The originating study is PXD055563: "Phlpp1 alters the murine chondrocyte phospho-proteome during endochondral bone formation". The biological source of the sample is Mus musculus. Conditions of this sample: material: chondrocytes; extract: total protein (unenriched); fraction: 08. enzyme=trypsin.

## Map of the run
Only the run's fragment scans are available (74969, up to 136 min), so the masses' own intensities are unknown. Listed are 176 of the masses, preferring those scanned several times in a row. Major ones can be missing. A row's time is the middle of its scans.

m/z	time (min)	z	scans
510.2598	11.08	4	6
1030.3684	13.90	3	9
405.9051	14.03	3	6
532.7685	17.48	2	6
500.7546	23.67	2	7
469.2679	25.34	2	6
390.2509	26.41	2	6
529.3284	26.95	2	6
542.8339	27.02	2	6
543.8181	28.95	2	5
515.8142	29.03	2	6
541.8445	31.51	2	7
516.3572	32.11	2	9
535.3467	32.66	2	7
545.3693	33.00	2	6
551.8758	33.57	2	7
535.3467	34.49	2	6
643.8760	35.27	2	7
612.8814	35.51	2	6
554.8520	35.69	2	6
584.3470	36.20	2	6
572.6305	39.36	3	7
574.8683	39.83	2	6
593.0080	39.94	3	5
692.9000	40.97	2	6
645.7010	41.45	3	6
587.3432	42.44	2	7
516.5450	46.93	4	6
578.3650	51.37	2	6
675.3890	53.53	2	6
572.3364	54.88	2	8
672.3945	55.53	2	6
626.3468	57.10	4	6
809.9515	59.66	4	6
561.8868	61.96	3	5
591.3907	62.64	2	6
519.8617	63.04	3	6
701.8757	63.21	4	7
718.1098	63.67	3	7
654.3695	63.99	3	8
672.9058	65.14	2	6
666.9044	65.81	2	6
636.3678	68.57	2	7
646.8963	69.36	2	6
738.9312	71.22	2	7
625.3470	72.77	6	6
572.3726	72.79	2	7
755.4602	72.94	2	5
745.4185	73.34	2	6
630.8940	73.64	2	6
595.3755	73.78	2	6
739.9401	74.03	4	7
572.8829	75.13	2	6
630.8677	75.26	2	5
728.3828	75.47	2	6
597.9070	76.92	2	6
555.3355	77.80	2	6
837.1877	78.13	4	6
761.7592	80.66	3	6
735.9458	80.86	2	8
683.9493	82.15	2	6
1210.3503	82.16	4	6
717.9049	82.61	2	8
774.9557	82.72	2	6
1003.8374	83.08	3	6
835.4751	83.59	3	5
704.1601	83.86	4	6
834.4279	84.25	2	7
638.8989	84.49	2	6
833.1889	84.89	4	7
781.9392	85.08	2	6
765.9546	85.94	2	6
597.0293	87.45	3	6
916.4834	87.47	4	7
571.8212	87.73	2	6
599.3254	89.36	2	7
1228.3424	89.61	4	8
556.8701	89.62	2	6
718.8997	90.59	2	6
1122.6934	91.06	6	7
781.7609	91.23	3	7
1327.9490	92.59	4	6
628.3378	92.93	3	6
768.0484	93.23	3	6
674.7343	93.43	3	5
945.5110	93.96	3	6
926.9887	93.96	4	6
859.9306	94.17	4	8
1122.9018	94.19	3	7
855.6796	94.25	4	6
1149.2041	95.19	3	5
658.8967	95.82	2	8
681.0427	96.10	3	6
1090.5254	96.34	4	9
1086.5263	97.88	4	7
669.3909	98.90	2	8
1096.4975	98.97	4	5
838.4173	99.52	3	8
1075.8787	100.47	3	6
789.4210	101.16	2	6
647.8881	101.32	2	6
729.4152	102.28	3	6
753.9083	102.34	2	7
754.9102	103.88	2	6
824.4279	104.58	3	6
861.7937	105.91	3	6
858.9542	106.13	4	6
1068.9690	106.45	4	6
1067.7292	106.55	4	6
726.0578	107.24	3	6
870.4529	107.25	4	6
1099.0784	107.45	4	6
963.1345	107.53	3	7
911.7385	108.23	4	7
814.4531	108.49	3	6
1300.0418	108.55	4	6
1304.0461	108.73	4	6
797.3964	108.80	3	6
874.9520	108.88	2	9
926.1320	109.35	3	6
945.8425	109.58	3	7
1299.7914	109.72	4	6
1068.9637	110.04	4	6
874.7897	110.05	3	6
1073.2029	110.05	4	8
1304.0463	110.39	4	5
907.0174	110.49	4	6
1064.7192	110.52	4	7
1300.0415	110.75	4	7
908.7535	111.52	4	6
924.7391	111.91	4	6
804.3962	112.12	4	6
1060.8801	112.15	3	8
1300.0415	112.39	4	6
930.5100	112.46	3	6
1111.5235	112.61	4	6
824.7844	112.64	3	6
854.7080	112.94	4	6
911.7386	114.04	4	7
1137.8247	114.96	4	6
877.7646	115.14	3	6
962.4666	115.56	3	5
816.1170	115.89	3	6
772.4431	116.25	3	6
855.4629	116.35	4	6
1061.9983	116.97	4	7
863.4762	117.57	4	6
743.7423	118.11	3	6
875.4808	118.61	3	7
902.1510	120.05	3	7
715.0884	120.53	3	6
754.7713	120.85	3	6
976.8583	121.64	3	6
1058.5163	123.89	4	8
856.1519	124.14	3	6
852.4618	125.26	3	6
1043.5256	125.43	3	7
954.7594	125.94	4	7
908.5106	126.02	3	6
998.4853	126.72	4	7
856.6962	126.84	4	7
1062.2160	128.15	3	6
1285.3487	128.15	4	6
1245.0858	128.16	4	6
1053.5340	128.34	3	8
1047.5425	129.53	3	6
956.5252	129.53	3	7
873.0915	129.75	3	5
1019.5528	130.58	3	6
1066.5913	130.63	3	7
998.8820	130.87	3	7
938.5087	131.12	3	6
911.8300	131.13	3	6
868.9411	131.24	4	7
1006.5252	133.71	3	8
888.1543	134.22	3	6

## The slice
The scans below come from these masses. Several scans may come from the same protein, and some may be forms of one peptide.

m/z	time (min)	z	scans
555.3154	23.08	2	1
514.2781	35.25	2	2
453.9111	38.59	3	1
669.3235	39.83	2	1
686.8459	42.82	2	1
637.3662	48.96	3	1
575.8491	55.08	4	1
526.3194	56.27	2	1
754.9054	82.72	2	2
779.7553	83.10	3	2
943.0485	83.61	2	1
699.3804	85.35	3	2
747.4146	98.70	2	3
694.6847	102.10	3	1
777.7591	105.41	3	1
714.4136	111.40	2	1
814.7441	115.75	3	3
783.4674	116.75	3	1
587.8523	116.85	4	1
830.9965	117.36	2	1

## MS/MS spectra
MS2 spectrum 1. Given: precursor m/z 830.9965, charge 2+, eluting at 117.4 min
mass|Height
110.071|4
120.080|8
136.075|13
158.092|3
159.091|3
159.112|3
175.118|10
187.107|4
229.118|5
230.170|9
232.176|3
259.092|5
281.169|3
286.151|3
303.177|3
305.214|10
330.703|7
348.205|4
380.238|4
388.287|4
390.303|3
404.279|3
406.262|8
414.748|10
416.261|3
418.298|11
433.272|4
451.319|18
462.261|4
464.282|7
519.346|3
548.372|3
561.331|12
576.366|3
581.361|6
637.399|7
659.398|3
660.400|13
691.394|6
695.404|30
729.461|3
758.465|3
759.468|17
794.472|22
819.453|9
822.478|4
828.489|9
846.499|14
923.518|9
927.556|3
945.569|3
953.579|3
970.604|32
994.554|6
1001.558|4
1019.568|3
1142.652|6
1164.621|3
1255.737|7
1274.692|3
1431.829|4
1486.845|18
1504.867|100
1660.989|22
Peak annotations: 175.118 (y1 +R), 303.177 (y3 +GA), 416.261 (y4 +L), 729.461 (y7 +SLL), 970.604 (y9 +QL), 1142.652 (y11 +GD), 1255.737 (y12 +L), 406.262 (b1 +[TMTpro]-T), 519.346 (b2 +L), 576.366 (b3 +G), 691.394 (b4 +D), 819.453 (b5 +Q), 1019.568 (b7 +LS), 158.092 (y1-NH3), 286.151 (y3-NH3), 953.579 (y9-NH3), 1001.558 (b7-H2O), 548.372 (a3), 822.478 (prec-NH3²⁺), 1660.989 (prec), 305.214 (intact tag)
Rank 1: [TMTpro]-TLGDQLSLLLGAR (confidence 99%)
From: C-type mannose receptor 2 (Mrc2, Q64449)

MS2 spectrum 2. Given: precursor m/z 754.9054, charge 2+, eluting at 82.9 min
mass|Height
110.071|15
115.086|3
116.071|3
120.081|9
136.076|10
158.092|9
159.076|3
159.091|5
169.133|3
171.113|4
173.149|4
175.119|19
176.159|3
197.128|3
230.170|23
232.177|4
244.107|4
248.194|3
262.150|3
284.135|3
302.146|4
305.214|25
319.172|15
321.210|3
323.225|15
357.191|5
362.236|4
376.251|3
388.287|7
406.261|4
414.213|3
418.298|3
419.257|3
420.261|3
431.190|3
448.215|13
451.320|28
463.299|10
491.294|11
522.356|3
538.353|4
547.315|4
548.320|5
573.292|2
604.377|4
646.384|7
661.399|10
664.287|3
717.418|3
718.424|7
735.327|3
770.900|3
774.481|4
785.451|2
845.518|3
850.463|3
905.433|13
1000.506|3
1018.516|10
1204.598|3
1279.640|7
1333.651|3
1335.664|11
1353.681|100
Peak annotations: 175.119 (y1 +R), 262.150 (y2 +S), 319.172 (y3 +G), 448.215 (y4 +E), 664.287 (y6 +SE), 735.327 (y7 +A), 905.433 (y9 +GL), 1018.516 (y10 +I), 491.294 (b1 +[TMTpro]-W), 604.377 (b2 +I), 661.399 (b3 +G), 774.481 (b4 +L), 845.518 (b5 +A), 158.092 (y1-NH3), 302.146 (y3-NH3), 431.190 (y4-NH3), 1000.506 (y10-H2O), 463.299 (a1), 159.091 (imm(W)), 305.214 (intact tag)
Rank 1: [TMTpro]-WIGLASEEGSR (confidence 99%)
From: C-type mannose receptor 2 (Mrc2, Q64449)

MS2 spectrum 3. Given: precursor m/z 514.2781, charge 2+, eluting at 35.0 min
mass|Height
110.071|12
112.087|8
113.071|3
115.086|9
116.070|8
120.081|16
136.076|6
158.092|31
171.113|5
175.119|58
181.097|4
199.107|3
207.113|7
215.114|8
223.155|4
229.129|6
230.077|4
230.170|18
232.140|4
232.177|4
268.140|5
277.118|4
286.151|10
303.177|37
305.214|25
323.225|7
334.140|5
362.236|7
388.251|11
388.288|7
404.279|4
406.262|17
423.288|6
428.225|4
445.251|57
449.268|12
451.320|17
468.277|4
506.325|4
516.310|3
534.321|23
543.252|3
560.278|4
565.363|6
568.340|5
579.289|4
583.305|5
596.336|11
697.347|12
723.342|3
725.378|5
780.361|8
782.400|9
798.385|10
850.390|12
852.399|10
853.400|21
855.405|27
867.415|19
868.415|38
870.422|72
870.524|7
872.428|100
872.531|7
Peak annotations: 175.119 (y1 +R), 303.177 (y3 +GA), 579.289 (y5 +FE), 362.236 (b1 +[TMTpro]-G), 449.268 (b2 +S), 596.336 (b3 +F), 725.378 (b4 +E), 782.400 (b5 +G), 158.092 (y1-NH3), 229.129 (y2-NH3), 286.151 (y3-NH3), 568.340 (a3), 334.140 (FEG internal), 112.087 (imm(R-NH3)), 120.081 (imm(F)), 305.214 (intact tag)
Rank 1: [TMTpro]-GSFEGAR (confidence 85%) / [TMTpro]-GSFEAGR (confidence 5%)
From: C-type mannose receptor 2 (Mrc2, Q64449)

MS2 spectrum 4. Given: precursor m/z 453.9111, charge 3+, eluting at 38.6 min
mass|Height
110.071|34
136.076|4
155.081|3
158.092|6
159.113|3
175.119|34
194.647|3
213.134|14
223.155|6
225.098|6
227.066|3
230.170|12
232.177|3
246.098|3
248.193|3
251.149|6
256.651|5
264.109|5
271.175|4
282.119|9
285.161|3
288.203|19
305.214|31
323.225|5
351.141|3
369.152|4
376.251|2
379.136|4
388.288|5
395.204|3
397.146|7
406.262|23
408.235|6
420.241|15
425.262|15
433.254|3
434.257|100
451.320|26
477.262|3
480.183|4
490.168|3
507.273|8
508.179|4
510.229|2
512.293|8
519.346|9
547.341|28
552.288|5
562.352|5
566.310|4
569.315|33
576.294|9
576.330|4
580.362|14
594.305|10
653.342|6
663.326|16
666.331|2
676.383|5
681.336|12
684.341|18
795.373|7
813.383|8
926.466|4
Peak annotations: 175.119 (y1 +R), 288.203 (y2 +I), 425.262 (y3 +H), 213.134 (y3²⁺), 512.293 (y4 +S), 256.651 (y4²⁺), 569.315 (y5 +G), 285.161 (y5²⁺), 684.341 (y6 +N[Deamidated]), 813.383 (y7 +E), 926.466 (y8 +L), 434.257 (b1 +[TMTpro]-E), 547.341 (b2 +L), 676.383 (b3 +E), 158.092 (y1-NH3), 271.175 (y2-NH3), 408.235 (y3-NH3), 552.288 (y5-NH3), 666.331 (y6-H2O), 795.373 (y7-H2O), 406.262 (a1), 519.346 (a2), 223.155 (HI-CO internal), 225.098 (SH internal), 251.149 (HI internal), 264.109 (GSH-H2O internal), 282.119 (GSH internal), 395.204 (GSHI internal), 397.146 (N[Deamidated]GSH internal), 110.071 (imm(H)), 305.214 (intact tag)
Rank 1: [TMTpro]-ELEN[Deamidated]GSHIR (confidence 99%)
From: DNA replication licensing factor MCM3 (Mcm3, P25206)

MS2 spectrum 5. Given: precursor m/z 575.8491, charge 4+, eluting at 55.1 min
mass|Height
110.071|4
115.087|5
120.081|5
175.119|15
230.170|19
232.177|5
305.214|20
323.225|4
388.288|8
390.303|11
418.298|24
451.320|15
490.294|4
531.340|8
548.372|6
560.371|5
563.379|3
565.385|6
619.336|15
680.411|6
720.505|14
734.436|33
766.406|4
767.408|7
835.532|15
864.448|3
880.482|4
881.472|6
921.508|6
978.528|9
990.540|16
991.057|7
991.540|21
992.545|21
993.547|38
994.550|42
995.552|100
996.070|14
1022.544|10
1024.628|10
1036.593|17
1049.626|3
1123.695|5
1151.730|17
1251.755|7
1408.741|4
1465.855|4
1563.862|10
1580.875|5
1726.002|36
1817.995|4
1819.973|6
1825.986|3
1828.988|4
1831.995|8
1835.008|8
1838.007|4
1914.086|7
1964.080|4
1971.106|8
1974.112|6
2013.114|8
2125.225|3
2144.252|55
Peak annotations: 175.119 (y1 +R), 720.505 (y3 +IK[TMTpro]), 835.532 (y4 +D), 1049.626 (y6 +VD), 1563.862 (y11), 1024.628 (b4), 1123.695 (b5 +V), 1251.755 (b6 +Q), 1465.855 (b8 +VD), 1580.875 (b9 +D), 305.214 (intact tag)
Rank 1: [TMTpro]-K[TMTpro]GTEVQVDDIK[TMTpro]R (confidence 90%)
From: RuvB-like 2 (Ruvbl2, Q9WTM5)

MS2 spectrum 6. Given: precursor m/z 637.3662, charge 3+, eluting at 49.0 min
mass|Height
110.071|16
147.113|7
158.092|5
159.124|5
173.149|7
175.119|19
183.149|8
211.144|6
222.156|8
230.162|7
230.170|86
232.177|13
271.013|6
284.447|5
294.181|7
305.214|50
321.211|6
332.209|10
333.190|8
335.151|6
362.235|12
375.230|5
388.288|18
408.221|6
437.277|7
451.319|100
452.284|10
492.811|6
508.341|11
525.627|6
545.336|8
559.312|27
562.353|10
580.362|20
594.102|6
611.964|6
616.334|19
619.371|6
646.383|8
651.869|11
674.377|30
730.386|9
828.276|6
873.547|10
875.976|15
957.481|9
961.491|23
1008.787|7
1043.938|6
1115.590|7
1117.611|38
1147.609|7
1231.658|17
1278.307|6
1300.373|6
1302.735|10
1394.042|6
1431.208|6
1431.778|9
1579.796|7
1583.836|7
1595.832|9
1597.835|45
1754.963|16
Peak annotations: 451.319 (y1 +K[TMTpro]), 580.362 (y2 +E), 1117.611 (b7), 559.312 (b7²⁺), 1231.658 (b8 +N), 616.334 (b8²⁺), 730.386 (b10²⁺ +VE), 562.353 (y2-H2O), 545.336 (b2-NH3), 674.377 (b3-NH3), 305.214 (intact tag)
Rank 1: [TMTpro]-TREPITDNVEK[TMTpro] (confidence 98%)
From: ATPase MORC2A (Morc2a, Q69ZX6)

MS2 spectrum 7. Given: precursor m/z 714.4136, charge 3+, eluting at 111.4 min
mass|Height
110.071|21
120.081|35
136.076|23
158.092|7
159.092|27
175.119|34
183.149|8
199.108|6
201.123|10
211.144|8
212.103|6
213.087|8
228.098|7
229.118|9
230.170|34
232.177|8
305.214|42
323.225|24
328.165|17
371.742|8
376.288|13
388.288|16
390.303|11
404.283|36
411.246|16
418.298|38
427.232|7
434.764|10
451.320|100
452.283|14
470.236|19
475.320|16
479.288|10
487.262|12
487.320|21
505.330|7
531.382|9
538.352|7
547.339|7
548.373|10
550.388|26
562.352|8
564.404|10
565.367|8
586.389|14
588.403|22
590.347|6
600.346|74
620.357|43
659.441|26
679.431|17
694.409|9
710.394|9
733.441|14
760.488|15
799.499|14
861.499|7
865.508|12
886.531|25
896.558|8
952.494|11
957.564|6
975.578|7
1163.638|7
Peak annotations: 451.320 (y1 +K[TMTpro]), 550.388 (y2 +V), 679.431 (y3 +E), 865.508 (y4 +W), 404.283 (b1 +[TMTpro]-V), 475.320 (b2 +A), 588.403 (b3 +L), 659.441 (b4 +A), 760.488 (b5 +T), 975.578 (b8 +GSA), 1163.638 (b10 +MG), 799.499 (b6-H2O), 886.531 (b7-H2O), 957.564 (b8-H2O), 376.288 (a1), 159.092 (imm(W)), 305.214 (intact tag)
Rank 1: [TMTpro]-VALATGSAMGLWEVK[TMTpro] (confidence 99%)
From: C-type mannose receptor 2 (Mrc2, Q64449)

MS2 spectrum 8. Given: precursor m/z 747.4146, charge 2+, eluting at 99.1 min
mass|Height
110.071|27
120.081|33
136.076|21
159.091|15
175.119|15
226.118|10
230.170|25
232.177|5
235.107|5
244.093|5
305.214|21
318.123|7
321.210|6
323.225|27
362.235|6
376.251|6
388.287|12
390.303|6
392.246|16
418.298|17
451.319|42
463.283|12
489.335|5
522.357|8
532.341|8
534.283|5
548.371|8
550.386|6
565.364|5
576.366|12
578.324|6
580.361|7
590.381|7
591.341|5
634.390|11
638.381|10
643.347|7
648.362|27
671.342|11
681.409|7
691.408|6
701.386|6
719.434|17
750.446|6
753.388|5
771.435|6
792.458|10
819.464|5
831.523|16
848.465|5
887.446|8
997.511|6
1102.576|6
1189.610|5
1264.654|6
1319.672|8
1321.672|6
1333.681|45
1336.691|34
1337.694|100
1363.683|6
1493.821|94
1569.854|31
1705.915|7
Peak annotations: 175.119 (y1 +R), 1102.576 (y9), 392.246 (b1 +[TMTpro]-S), 578.324 (b2 +W), 691.408 (b3 +I), 819.464 (b4 +Q), 318.123 (y2-NH3), 1493.821 (prec), 159.091 (imm(W)), 305.214 (intact tag)
Rank 1: [TMTpro]-SWIQALGVC[Carbamidomethyl]R (confidence 90%)
From: C-type mannose receptor 2 (Mrc2, Q64449)

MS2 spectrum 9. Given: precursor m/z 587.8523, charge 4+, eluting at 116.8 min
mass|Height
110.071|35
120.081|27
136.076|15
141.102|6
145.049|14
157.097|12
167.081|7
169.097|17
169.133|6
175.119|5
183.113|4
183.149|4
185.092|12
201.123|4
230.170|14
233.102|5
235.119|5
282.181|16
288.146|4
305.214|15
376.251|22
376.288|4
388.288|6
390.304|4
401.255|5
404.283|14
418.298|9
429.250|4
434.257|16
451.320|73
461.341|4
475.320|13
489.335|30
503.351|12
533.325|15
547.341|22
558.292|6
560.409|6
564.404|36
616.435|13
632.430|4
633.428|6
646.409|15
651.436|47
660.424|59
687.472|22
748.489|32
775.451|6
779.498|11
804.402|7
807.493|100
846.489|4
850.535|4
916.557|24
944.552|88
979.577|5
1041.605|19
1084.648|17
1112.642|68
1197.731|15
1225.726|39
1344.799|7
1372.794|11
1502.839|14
Peak annotations: 451.320 (y1 +K[TMTpro]), 564.404 (y2 +L), 651.436 (y3 +S), 748.489 (y4 +P), 434.257 (b1 +[TMTpro]-E), 547.341 (b2 +L), 660.424 (b3 +L), 807.493 (b4 +F), 944.552 (b5 +H), 1041.605 (b6 +P), 1112.642 (b7 +A), 1225.726 (b8 +L), 1372.794 (b9 +F), 633.428 (y3-H2O), 632.430 (a3), 779.498 (a4), 916.557 (a5), 1084.648 (a7), 1197.731 (a8), 1344.799 (a9), 141.102 (PA-CO internal), 157.097 (PS-CO internal), 167.081 (PS-H2O internal), 169.097 (PA internal), 183.113 (SL-H2O internal), 185.092 (PS internal), 201.123 (SL internal), 235.119 (HP internal), 282.181 (PAL internal), 429.250 (PALF internal), 558.292 (PALFE internal), 110.071 (imm(H)), 120.081 (imm(F)), 305.214 (intact tag)
Rank 1: [TMTpro]-ELLFHPALFEVPSLK[TMTpro] (confidence 99%)
From: Nuclear receptor-binding protein (Nrbp1, Q99J45)

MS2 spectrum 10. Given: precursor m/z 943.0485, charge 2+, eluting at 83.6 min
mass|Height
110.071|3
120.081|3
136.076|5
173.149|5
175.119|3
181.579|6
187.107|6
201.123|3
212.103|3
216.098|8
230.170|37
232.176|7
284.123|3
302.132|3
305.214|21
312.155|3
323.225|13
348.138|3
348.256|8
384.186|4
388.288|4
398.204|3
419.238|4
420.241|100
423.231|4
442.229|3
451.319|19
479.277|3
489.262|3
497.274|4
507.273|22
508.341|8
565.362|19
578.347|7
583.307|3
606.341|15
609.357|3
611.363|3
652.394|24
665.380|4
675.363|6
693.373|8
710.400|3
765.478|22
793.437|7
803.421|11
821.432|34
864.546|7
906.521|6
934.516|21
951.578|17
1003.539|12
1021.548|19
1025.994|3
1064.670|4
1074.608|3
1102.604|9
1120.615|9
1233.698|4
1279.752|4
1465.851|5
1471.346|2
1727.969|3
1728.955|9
Peak annotations: 451.319 (y1 +K[TMTpro]), 508.341 (y2 +G), 565.362 (y3 +G), 652.394 (y4 +S), 765.478 (y5 +L), 864.546 (y6 +V), 951.578 (y7 +S), 1064.670 (y8 +I), 1279.752 (y10 +SQ), 1465.851 (y12 +SV), 420.241 (b1 +[TMTpro]-N[Deamidated]), 507.273 (b2 +S), 606.341 (b3 +V), 693.373 (b4 +S), 821.432 (b5 +Q), 934.516 (b6 +I), 1021.548 (b7 +S), 1120.615 (b8 +V), 1233.698 (b9 +L), 489.262 (b2-H2O), 675.363 (b4-H2O), 803.421 (b5-H2O), 1003.539 (b7-H2O), 1102.604 (b8-H2O), 479.277 (a2), 578.347 (a3), 665.380 (a4), 793.437 (a5), 906.521 (a6), 187.107 (SV internal), 201.123 (IS internal), 216.098 (SQ internal), 305.214 (intact tag)
Rank 1: [TMTpro]-N[Deamidated]SVSQISVLSGGK[TMTpro] (confidence 99%)
From: Actin-related protein 2/3 complex subunit 1B (Arpc1b, Q9WV32)

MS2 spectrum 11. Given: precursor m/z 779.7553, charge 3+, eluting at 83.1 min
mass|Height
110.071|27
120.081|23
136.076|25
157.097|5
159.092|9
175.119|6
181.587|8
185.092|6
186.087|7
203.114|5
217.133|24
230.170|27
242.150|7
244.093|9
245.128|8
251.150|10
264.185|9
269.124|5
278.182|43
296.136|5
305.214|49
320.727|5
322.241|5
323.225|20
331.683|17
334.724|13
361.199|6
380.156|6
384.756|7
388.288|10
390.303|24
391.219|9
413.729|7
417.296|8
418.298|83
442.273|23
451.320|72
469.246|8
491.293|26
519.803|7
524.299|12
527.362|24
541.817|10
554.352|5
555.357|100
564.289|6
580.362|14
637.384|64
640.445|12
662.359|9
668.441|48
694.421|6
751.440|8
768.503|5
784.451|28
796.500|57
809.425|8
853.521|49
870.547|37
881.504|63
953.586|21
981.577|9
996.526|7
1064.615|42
Peak annotations: 451.320 (y1 +K[TMTpro]), 580.362 (y2 +E), 637.384 (y3 +G), 784.451 (y4 +F), 881.504 (y5 +P), 996.526 (y6 +D), 418.298 (b1 +[TMTpro]-L), 555.357 (b2 +H), 278.182 (b2²⁺), 668.441 (b3 +L), 334.724 (b3²⁺), 796.500 (b4 +Q), 853.521 (b5 +G), 981.577 (b6 +Q), 491.293 (b6²⁺), 541.817 (b7²⁺ +T), 1064.615 (b7-H2O), 662.359 (b9-H2O²⁺), 390.303 (a1), 527.362 (a2), 640.445 (a3), 768.503 (a4), 953.586 (a6), 186.087 (QG internal), 217.133 (PF-CO internal), 242.150 (LQ internal), 244.093 (QD internal), 245.128 (PF internal), 251.150 (HL internal), 110.071 (imm(H)), 120.081 (imm(F)), 305.214 (intact tag)
Rank 1: [TMTpro]-LHLQGQTMQDPFGEK[TMTpro] (confidence 99%)
From: Ubiquitin-conjugating enzyme E2 Z (Ube2z, Q3UE37)

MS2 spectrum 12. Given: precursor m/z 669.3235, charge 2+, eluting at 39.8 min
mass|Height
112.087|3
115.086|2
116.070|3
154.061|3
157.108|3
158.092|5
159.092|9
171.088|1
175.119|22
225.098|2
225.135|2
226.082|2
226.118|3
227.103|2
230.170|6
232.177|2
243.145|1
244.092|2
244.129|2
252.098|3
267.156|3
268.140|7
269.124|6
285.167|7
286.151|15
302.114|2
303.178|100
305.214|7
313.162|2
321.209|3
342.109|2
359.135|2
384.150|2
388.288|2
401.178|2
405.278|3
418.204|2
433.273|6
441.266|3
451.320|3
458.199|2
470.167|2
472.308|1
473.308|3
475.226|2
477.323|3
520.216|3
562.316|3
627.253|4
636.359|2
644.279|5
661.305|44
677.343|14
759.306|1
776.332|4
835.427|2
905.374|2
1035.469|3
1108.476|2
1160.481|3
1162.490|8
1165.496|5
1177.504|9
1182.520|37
Peak annotations: 175.119 (y1 +R), 303.178 (y2 +Q), 418.204 (y3 +D), 475.226 (y4 +G), 661.305 (y5 +W), 776.332 (y6 +D), 905.374 (y7 +E), 433.273 (b1 +[TMTpro]-Q), 562.316 (b2 +E), 677.343 (b3 +D), 1035.469 (b6 +WGD), 157.108 (y1-H2O), 158.092 (y1-NH3), 285.167 (y2-H2O), 286.151 (y2-NH3), 401.178 (y3-NH3), 458.199 (y4-NH3), 644.279 (y5-NH3), 759.306 (y6-NH3), 405.278 (a1), 244.092 (DQ internal), 302.114 (DW internal), 359.135 (DWG internal), 112.087 (imm(R-NH3)), 159.092 (imm(W)), 305.214 (intact tag)
Rank 1: [TMTpro]-QEDWGDQR (confidence 99%)
From: C-type mannose receptor 2 (Mrc2, Q64449)

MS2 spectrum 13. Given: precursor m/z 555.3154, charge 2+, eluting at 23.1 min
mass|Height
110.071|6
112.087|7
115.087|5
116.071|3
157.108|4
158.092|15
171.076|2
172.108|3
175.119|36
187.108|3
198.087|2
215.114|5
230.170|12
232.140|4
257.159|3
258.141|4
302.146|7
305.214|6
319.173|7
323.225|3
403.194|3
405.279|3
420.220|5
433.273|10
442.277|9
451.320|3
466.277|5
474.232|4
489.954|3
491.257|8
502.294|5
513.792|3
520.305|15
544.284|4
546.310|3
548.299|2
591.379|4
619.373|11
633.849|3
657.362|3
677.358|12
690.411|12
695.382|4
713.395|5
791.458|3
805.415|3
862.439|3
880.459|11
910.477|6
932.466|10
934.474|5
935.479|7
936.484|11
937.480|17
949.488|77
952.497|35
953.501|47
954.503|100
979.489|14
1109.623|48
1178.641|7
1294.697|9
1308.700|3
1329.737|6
Peak annotations: 175.119 (y1 +R), 232.140 (y2 +G), 319.173 (y3 +S), 420.220 (y4 +T), 491.257 (y5 +A), 677.358 (y7 +SV), 433.273 (b1 +[TMTpro]-Q), 520.305 (b2 +S), 619.373 (b3 +V), 690.411 (b4 +A), 791.458 (b5 +T), 157.108 (y1-H2O), 158.092 (y1-NH3), 215.114 (y2-NH3), 302.146 (y3-NH3), 403.194 (y4-NH3), 474.232 (y5-NH3), 502.294 (b2-H2O), 405.279 (a1), 591.379 (a3), 546.310 (prec-H2O²⁺), 1109.623 (prec), 112.087 (imm(R-NH3)), 305.214 (intact tag)
Rank 1: [TMTpro]-QSVATSGR (confidence 99%)
From: ATPase MORC2A (Morc2a, Q69ZX6)

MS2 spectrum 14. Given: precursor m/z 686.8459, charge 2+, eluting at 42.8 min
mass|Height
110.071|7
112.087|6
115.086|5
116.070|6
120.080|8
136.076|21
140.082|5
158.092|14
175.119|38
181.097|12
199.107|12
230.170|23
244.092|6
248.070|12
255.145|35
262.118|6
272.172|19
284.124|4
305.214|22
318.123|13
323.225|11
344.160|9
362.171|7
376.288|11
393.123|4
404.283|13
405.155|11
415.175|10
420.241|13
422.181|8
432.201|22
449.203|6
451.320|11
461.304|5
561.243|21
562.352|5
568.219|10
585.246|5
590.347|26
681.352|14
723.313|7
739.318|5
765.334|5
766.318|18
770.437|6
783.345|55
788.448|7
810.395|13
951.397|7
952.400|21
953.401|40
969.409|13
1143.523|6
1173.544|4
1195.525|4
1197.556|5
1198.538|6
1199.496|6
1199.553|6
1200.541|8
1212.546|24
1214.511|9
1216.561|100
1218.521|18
Peak annotations: 175.119 (y1 +R), 422.181 (y3 +SC[Carbamidomethyl]), 585.246 (y4 +Y), 783.345 (y6 +PT), 969.409 (y8 +GE), 404.283 (b1 +[TMTpro]-V), 461.304 (b2 +G), 590.347 (b3 +E), 788.448 (b5 +PT), 158.092 (y1-NH3), 318.123 (y2-NH3), 405.155 (y3-NH3), 568.219 (y4-NH3), 284.124 (y4-H2O²⁺), 765.334 (y6-H2O), 766.318 (y6-NH3), 951.397 (y8-H2O), 770.437 (b5-H2O), 376.288 (a1), 562.352 (a3), 344.160 (PTY-H2O internal), 362.171 (PTY internal), 449.203 (PTYS internal), 112.087 (imm(R-NH3)), 136.076 (imm(Y)), 305.214 (intact tag)
Rank 1: [TMTpro]-VGEPTYSC[Carbamidomethyl]R (confidence 99%)
From: E3 ubiquitin-protein ligase UBR2 (Ubr2, Q6WKZ8)
Probably co-isolated: [TMTpro]-DFNEEC[Carbamidomethyl]PR, 2+, precursor 685.82. Ions: 272.172 (y2), 432.201 (y3), 561.243 (y4), 681.352 (b3), 810.395 (b4)

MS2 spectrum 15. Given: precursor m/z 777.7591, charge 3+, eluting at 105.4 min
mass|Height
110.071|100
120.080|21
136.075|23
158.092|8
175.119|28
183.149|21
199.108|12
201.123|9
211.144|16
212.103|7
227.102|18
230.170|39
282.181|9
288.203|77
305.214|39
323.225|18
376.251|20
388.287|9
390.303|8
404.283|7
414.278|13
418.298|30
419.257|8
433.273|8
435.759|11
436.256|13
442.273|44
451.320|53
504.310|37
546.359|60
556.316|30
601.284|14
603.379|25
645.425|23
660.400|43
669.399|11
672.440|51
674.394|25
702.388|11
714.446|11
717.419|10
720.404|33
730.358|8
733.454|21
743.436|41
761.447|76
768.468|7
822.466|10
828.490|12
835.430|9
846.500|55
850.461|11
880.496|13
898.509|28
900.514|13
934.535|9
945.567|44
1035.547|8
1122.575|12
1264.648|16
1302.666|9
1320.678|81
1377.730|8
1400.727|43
Peak annotations: 175.119 (y1 +R), 288.203 (y2 +L), 720.404 (y6), 835.430 (y7 +D), 1035.547 (y9 +SL), 1122.575 (y10 +S), 1320.678 (y12 +PT), 376.251 (b1 +[TMTpro]-A), 433.273 (b2 +G), 504.310 (b3 +A), 603.379 (b4 +V), 660.400 (b5 +G), 761.447 (b6 +T), 898.509 (b7 +H), 158.092 (y1-NH3), 702.388 (y6-H2O), 1302.666 (y12-H2O), 743.436 (b6-H2O), 880.496 (b7-H2O), 733.454 (a6), 183.149 (LP-CO internal), 199.108 (PT internal), 201.123 (SL internal), 211.144 (LP internal), 601.284 (PTSSLD internal), 110.071 (imm(H)), 120.080 (imm(F)), 305.214 (intact tag)
Rank 1: [TMTpro]-AGAVGTHLPTSSLDIFGDLR (confidence 99%)
From: Signal peptidase complex catalytic subunit SEC11C (Sec11c, Q9D8V7)

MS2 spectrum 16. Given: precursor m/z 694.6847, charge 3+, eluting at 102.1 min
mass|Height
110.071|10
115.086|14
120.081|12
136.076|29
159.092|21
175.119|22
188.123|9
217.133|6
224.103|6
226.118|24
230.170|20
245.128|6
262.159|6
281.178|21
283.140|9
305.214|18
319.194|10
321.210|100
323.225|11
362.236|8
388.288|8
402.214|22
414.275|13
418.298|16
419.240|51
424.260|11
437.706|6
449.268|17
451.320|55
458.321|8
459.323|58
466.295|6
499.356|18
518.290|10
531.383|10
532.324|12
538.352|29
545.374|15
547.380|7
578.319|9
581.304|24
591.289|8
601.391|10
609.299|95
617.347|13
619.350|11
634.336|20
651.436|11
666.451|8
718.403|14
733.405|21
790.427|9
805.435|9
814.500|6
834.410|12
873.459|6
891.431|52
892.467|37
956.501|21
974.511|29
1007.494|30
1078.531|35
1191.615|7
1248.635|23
Peak annotations: 175.119 (y1 +R), 419.240 (y3 +PF), 532.324 (y4 +I), 718.403 (y5 +W), 805.435 (y6 +S), 892.467 (y7 +S), 1007.494 (y8 +D), 1078.531 (y9 +A), 1191.615 (y10 +L), 1248.635 (y11 +G), 362.236 (b1 +[TMTpro]-G), 449.268 (b2 +S), 609.299 (b3 +C[Carbamidomethyl]), 834.410 (b5 +PQ), 891.431 (b6 +G), 402.214 (y3-NH3), 591.289 (b3-H2O), 581.304 (a3), 217.133 (PF-CO internal), 226.118 (PQ internal), 245.128 (PF internal), 283.140 (PQG internal), 120.081 (imm(F)), 159.092 (imm(W)), 305.214 (intact tag)
Rank 1: [TMTpro]-GSC[Carbamidomethyl]PQGLADSSWIPFR (confidence 99%)
From: C-type mannose receptor 2 (Mrc2, Q64449)

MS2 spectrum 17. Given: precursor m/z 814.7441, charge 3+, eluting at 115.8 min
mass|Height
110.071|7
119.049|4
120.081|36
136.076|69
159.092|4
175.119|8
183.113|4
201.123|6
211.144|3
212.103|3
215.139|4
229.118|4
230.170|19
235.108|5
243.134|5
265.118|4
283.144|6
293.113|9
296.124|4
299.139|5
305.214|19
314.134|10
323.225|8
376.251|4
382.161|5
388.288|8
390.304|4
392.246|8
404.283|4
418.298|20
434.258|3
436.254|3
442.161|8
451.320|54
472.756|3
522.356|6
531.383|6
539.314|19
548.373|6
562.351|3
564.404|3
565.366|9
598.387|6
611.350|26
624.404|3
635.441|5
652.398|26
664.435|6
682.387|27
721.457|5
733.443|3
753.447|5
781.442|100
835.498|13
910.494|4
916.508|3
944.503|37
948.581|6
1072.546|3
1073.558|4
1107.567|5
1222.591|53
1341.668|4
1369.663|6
Peak annotations: 451.320 (y1 +K[TMTpro]), 611.350 (y2 +C[Carbamidomethyl]), 682.387 (y3 +A), 910.494 (y5 +EV), 1073.558 (y6 +Y), 392.246 (b1 +[TMTpro]-S), 539.314 (b2 +F), 652.398 (b3 +L), 781.442 (b4 +E), 944.503 (b5 +Y), 1107.567 (b6 +Y), 1222.591 (b7 +D), 1369.663 (b8 +F), 624.404 (a3), 753.447 (a4), 916.508 (a5), 1341.668 (a8), 201.123 (EV-CO internal), 215.139 (LE-CO internal), 229.118 (EV internal), 243.134 (LE internal), 265.118 (EY-CO internal), 293.113 (EY internal), 442.161 (YYD internal), 120.081 (imm(F)), 136.076 (imm(Y)), 305.214 (intact tag)
Rank 1: [TMTpro]-SFLEYYDFYEVAC[Carbamidomethyl]K[TMTpro] (confidence 99%)
From: Ubiquitin-conjugating enzyme E2 Z (Ube2z, Q3UE37)

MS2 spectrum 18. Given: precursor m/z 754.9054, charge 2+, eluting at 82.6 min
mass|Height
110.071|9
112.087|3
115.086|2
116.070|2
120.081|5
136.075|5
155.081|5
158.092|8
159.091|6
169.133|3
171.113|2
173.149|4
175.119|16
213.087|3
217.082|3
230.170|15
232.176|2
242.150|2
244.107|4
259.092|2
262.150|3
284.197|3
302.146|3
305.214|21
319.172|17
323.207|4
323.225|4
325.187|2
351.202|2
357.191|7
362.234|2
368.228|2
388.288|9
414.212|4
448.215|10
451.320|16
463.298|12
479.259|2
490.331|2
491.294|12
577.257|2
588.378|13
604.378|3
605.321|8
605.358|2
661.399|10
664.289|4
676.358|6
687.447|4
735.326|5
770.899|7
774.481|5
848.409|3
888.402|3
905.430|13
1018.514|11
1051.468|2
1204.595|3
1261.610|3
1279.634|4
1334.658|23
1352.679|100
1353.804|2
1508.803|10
Same precursor as scan 2 and at about the same time. Recurring here: scan 2's y1, y2, y3, y4, y6, y7, y9 and y10.
Peak annotations: 175.119 (y1 +R), 262.150 (y2 +S), 319.172 (y3 +G), 448.215 (y4 +E), 577.257 (y5 +E), 664.289 (y6 +S), 735.326 (y7 +A), 848.409 (y8 +L), 905.430 (y9 +G), 1018.514 (y10 +I), 491.294 (b1 +[TMTpro]-W), 604.378 (b2 +I), 661.399 (b3 +G), 774.481 (b4 +L), 158.092 (y1-NH3), 302.146 (y3-NH3), 888.402 (y9-NH3), 463.298 (a1), 1508.803 (prec), 242.150 (GLA internal), 284.197 (IGL internal), 112.087 (imm(R-NH3)), 159.091 (imm(W)), 305.214 (intact tag)
Rank 1: [TMTpro]-WIGLASEEGSR (confidence 99%)
From: C-type mannose receptor 2 (Mrc2, Q64449)

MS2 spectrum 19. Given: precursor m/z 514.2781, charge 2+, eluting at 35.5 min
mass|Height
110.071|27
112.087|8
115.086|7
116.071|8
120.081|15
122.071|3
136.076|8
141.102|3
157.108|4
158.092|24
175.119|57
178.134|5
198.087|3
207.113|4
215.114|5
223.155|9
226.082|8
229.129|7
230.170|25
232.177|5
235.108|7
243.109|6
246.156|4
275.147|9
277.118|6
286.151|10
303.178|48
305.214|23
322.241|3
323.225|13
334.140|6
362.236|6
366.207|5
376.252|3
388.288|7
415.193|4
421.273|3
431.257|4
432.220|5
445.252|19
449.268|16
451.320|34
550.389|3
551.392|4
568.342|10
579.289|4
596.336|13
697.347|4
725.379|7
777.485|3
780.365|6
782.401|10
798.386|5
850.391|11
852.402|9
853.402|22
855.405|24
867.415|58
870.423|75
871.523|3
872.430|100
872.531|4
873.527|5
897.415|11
The same precursor as scan 3. Shared peaks include scan 3's b1, b2, b3, b4, b5, y1, y3 and y5.
Peak annotations: 175.119 (y1 +R), 246.156 (y2 +A), 303.178 (y3 +G), 432.220 (y4 +E), 579.289 (y5 +F), 362.236 (b1 +[TMTpro]-G), 449.268 (b2 +S), 596.336 (b3 +F), 725.379 (b4 +E), 782.401 (b5 +G), 157.108 (y1-H2O), 158.092 (y1-NH3), 229.129 (y2-NH3), 286.151 (y3-NH3), 415.193 (y4-NH3), 431.257 (b2-H2O), 421.273 (a2), 568.342 (a3), 334.140 (FEG internal), 112.087 (imm(R-NH3)), 120.081 (imm(F)), 305.214 (intact tag)
Rank 1: [TMTpro]-GSFEGAR (confidence 99%)
From: C-type mannose receptor 2 (Mrc2, Q64449)

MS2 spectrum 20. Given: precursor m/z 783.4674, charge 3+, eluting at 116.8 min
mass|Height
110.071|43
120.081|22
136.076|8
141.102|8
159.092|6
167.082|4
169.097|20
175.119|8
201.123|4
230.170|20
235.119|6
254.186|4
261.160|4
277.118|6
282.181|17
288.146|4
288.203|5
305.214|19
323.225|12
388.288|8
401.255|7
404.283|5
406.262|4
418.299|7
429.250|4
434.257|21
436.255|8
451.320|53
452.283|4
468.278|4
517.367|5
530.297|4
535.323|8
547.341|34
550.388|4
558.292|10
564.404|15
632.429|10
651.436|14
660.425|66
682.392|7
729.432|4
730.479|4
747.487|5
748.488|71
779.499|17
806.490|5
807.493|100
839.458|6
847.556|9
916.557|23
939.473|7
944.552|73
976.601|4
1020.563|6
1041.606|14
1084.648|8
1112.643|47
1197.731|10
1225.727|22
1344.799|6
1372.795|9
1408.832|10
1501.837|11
Same neutral mass as scan 9, in a different charge state and at about the same time. The peaks in common include scan 9's b6, b7, b8, b9, y1, y2, y3 and y4.
Peak annotations: 451.320 (y1 +K[TMTpro]), 564.404 (y2 +L), 651.436 (y3 +S), 748.488 (y4 +P), 847.556 (y5 +V), 976.601 (y6 +E), 434.257 (b1 +[TMTpro]-E), 547.341 (b2 +L), 660.425 (b3 +L), 807.493 (b4 +F), 944.552 (b5 +H), 1041.606 (b6 +P), 1112.643 (b7 +A), 1225.727 (b8 +L), 1372.795 (b9 +F), 1501.837 (b10 +E), 730.479 (y4-H2O), 406.262 (a1), 632.429 (a3), 779.499 (a4), 916.557 (a5), 1084.648 (a7), 1197.731 (a8), 1344.799 (a9), 141.102 (PA-CO internal), 169.097 (PA internal), 201.123 (SL internal), 235.119 (HP internal), 261.160 (LF internal), 277.118 (FE internal), 282.181 (PAL internal), 429.250 (PALF internal), 558.292 (PALFE internal), 110.071 (imm(H)), 120.081 (imm(F)), 305.214 (intact tag)
Rank 1: [TMTpro]-ELLFHPALFEVPSLK[TMTpro] (confidence 99%)
From: Nuclear receptor-binding protein (Nrbp1, Q99J45)

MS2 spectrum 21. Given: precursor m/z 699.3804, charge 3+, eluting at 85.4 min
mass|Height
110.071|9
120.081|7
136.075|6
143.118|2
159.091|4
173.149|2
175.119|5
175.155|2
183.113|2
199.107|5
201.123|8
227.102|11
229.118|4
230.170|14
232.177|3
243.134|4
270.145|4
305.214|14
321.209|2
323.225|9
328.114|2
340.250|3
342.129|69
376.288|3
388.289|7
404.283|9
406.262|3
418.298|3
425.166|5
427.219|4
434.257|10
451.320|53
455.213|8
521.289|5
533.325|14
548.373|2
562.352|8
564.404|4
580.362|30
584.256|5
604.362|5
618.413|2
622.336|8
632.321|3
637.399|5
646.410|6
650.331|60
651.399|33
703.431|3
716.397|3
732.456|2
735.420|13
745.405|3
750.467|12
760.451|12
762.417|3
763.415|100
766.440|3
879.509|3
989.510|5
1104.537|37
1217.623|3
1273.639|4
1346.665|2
Peak annotations: 451.320 (y1 +K[TMTpro]), 580.362 (y2 +E), 651.399 (y3 +A), 750.467 (y4 +V), 879.509 (y5 +E), 434.257 (b1 +[TMTpro]-E), 521.289 (b2 +S), 650.331 (b3 +E), 763.415 (b4 +L), 989.510 (b6 +PE), 1104.537 (b7 +D), 1217.623 (b8 +L), 1346.665 (b9 +E), 562.352 (y2-H2O), 732.456 (y4-H2O), 632.321 (b3-H2O), 745.405 (b4-H2O), 406.262 (a1), 622.336 (a3), 735.420 (a4), 199.107 (PE-CO internal), 201.123 (DL-CO internal), 227.102 (PE internal), 229.118 (DL internal), 243.134 (EL internal), 342.129 (PED internal), 427.219 (SELP internal), 455.213 (LPED internal), 584.256 (PEDLE internal), 305.214 (intact tag)
Rank 1: [TMTpro]-ESELPEDLEVAEK[TMTpro] (confidence 99%)
From: E3 ubiquitin-protein ligase UBR2 (Ubr2, Q6WKZ8)

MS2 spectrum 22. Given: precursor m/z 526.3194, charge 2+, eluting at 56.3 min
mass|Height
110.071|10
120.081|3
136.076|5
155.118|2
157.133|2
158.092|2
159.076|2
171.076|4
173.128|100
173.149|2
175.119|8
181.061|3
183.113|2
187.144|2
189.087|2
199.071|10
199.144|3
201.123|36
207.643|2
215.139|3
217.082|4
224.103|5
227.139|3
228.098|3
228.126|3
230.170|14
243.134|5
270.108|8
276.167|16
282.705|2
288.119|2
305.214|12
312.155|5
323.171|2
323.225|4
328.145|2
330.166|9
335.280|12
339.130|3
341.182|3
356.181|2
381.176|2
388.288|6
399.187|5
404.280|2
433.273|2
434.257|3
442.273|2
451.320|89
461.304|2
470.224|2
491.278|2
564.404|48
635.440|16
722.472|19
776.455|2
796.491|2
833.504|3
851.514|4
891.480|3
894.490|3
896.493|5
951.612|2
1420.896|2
Peak annotations: 451.320 (y1 +K[TMTpro]), 564.404 (y2 +L), 635.440 (y3 +A), 722.472 (y4 +S), 851.514 (y5 +E), 201.123 (b2 +SL), 330.166 (b3 +E), 833.504 (y5-H2O), 183.113 (b2-H2O), 312.155 (b3-H2O), 399.187 (b4-H2O), 470.224 (b5-H2O), 173.128 (a2), 159.076 (SA internal), 189.087 (ES-CO internal), 199.071 (ES-H2O internal), 215.139 (LE-CO internal), 217.082 (ES internal), 243.134 (LE internal), 270.108 (ESA-H2O internal), 288.119 (ESA internal), 305.214 (intact tag)
Rank 1: SLESALK[TMTpro] (confidence 99%)
From: Actin-related protein 2/3 complex subunit 1B (Arpc1b, Q9WV32)

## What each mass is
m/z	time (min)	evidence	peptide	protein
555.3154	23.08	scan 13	[TMTpro]-QSVATSGR	Morc2a
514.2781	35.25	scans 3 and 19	[TMTpro]-GSFEGAR	Mrc2
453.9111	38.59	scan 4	[TMTpro]-ELEN[Deamidated]GSHIR	Mcm3
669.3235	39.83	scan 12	[TMTpro]-QEDWGDQR	Mrc2
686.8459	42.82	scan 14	[TMTpro]-VGEPTYSC[Carbamidomethyl]R	Ubr2
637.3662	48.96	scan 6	[TMTpro]-TREPITDNVEK[TMTpro]	Morc2a
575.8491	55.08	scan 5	[TMTpro]-K[TMTpro]GTEVQVDDIK[TMTpro]R	Ruvbl2
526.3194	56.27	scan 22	SLESALK[TMTpro]	Arpc1b
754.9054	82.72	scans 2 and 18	[TMTpro]-WIGLASEEGSR	Mrc2
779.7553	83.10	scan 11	[TMTpro]-LHLQGQTMQDPFGEK[TMTpro]	Ube2z
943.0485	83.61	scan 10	[TMTpro]-N[Deamidated]SVSQISVLSGGK[TMTpro]	Arpc1b
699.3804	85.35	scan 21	[TMTpro]-ESELPEDLEVAEK[TMTpro]	Ubr2
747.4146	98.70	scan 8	[TMTpro]-SWIQALGVC[Carbamidomethyl]R	Mrc2
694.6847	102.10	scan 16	[TMTpro]-GSC[Carbamidomethyl]PQGLADSSWIPFR	Mrc2
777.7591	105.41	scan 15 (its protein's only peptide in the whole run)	[TMTpro]-AGAVGTHLPTSSLDIFGDLR	Sec11c (rests on one peptide)
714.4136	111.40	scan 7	[TMTpro]-VALATGSAMGLWEVK[TMTpro]	Mrc2
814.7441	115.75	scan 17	[TMTpro]-SFLEYYDFYEVAC[Carbamidomethyl]K[TMTpro]	Ube2z
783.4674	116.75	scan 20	[TMTpro]-ELLFHPALFEVPSLK[TMTpro]	Nrbp1
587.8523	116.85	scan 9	[TMTpro]-ELLFHPALFEVPSLK[TMTpro]	Nrbp1
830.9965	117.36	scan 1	[TMTpro]-TLGDQLSLLLGAR	Mrc2

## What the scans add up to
- Scans 1, 2, 3, 7, 8, 12, 16, 18 and 19: 7 peptides of C-type mannose receptor 2 (Mrc2, Q64449). These scans cover residues 124-136, 618-632, 695-704, 933-940, 1183-1193, 1257-1272 and 1444-1450 of its 1479 residues.
- Scans 6 and 13: 2 peptides of ATPase MORC2A (Morc2a, Q69ZX6). These scans cover residues 154-164 and 727-734 of its 1030 residues.
- Scans 10 and 22: 2 peptides of Actin-related protein 2/3 complex subunit 1B (Arpc1b, Q9WV32). These scans cover residues 327-339 and 361-367 of its 372 residues.
- Scans 11 and 17: 2 peptides of Ubiquitin-conjugating enzyme E2 Z (Ube2z, Q3UE37). These scans cover residues 276-289 and 292-306 of its 356 residues.
- Scans 14 and 21: 2 peptides of E3 ubiquitin-protein ligase UBR2 (Ubr2, Q6WKZ8). These scans cover residues 105-113 and 211-223 of its 1755 residues.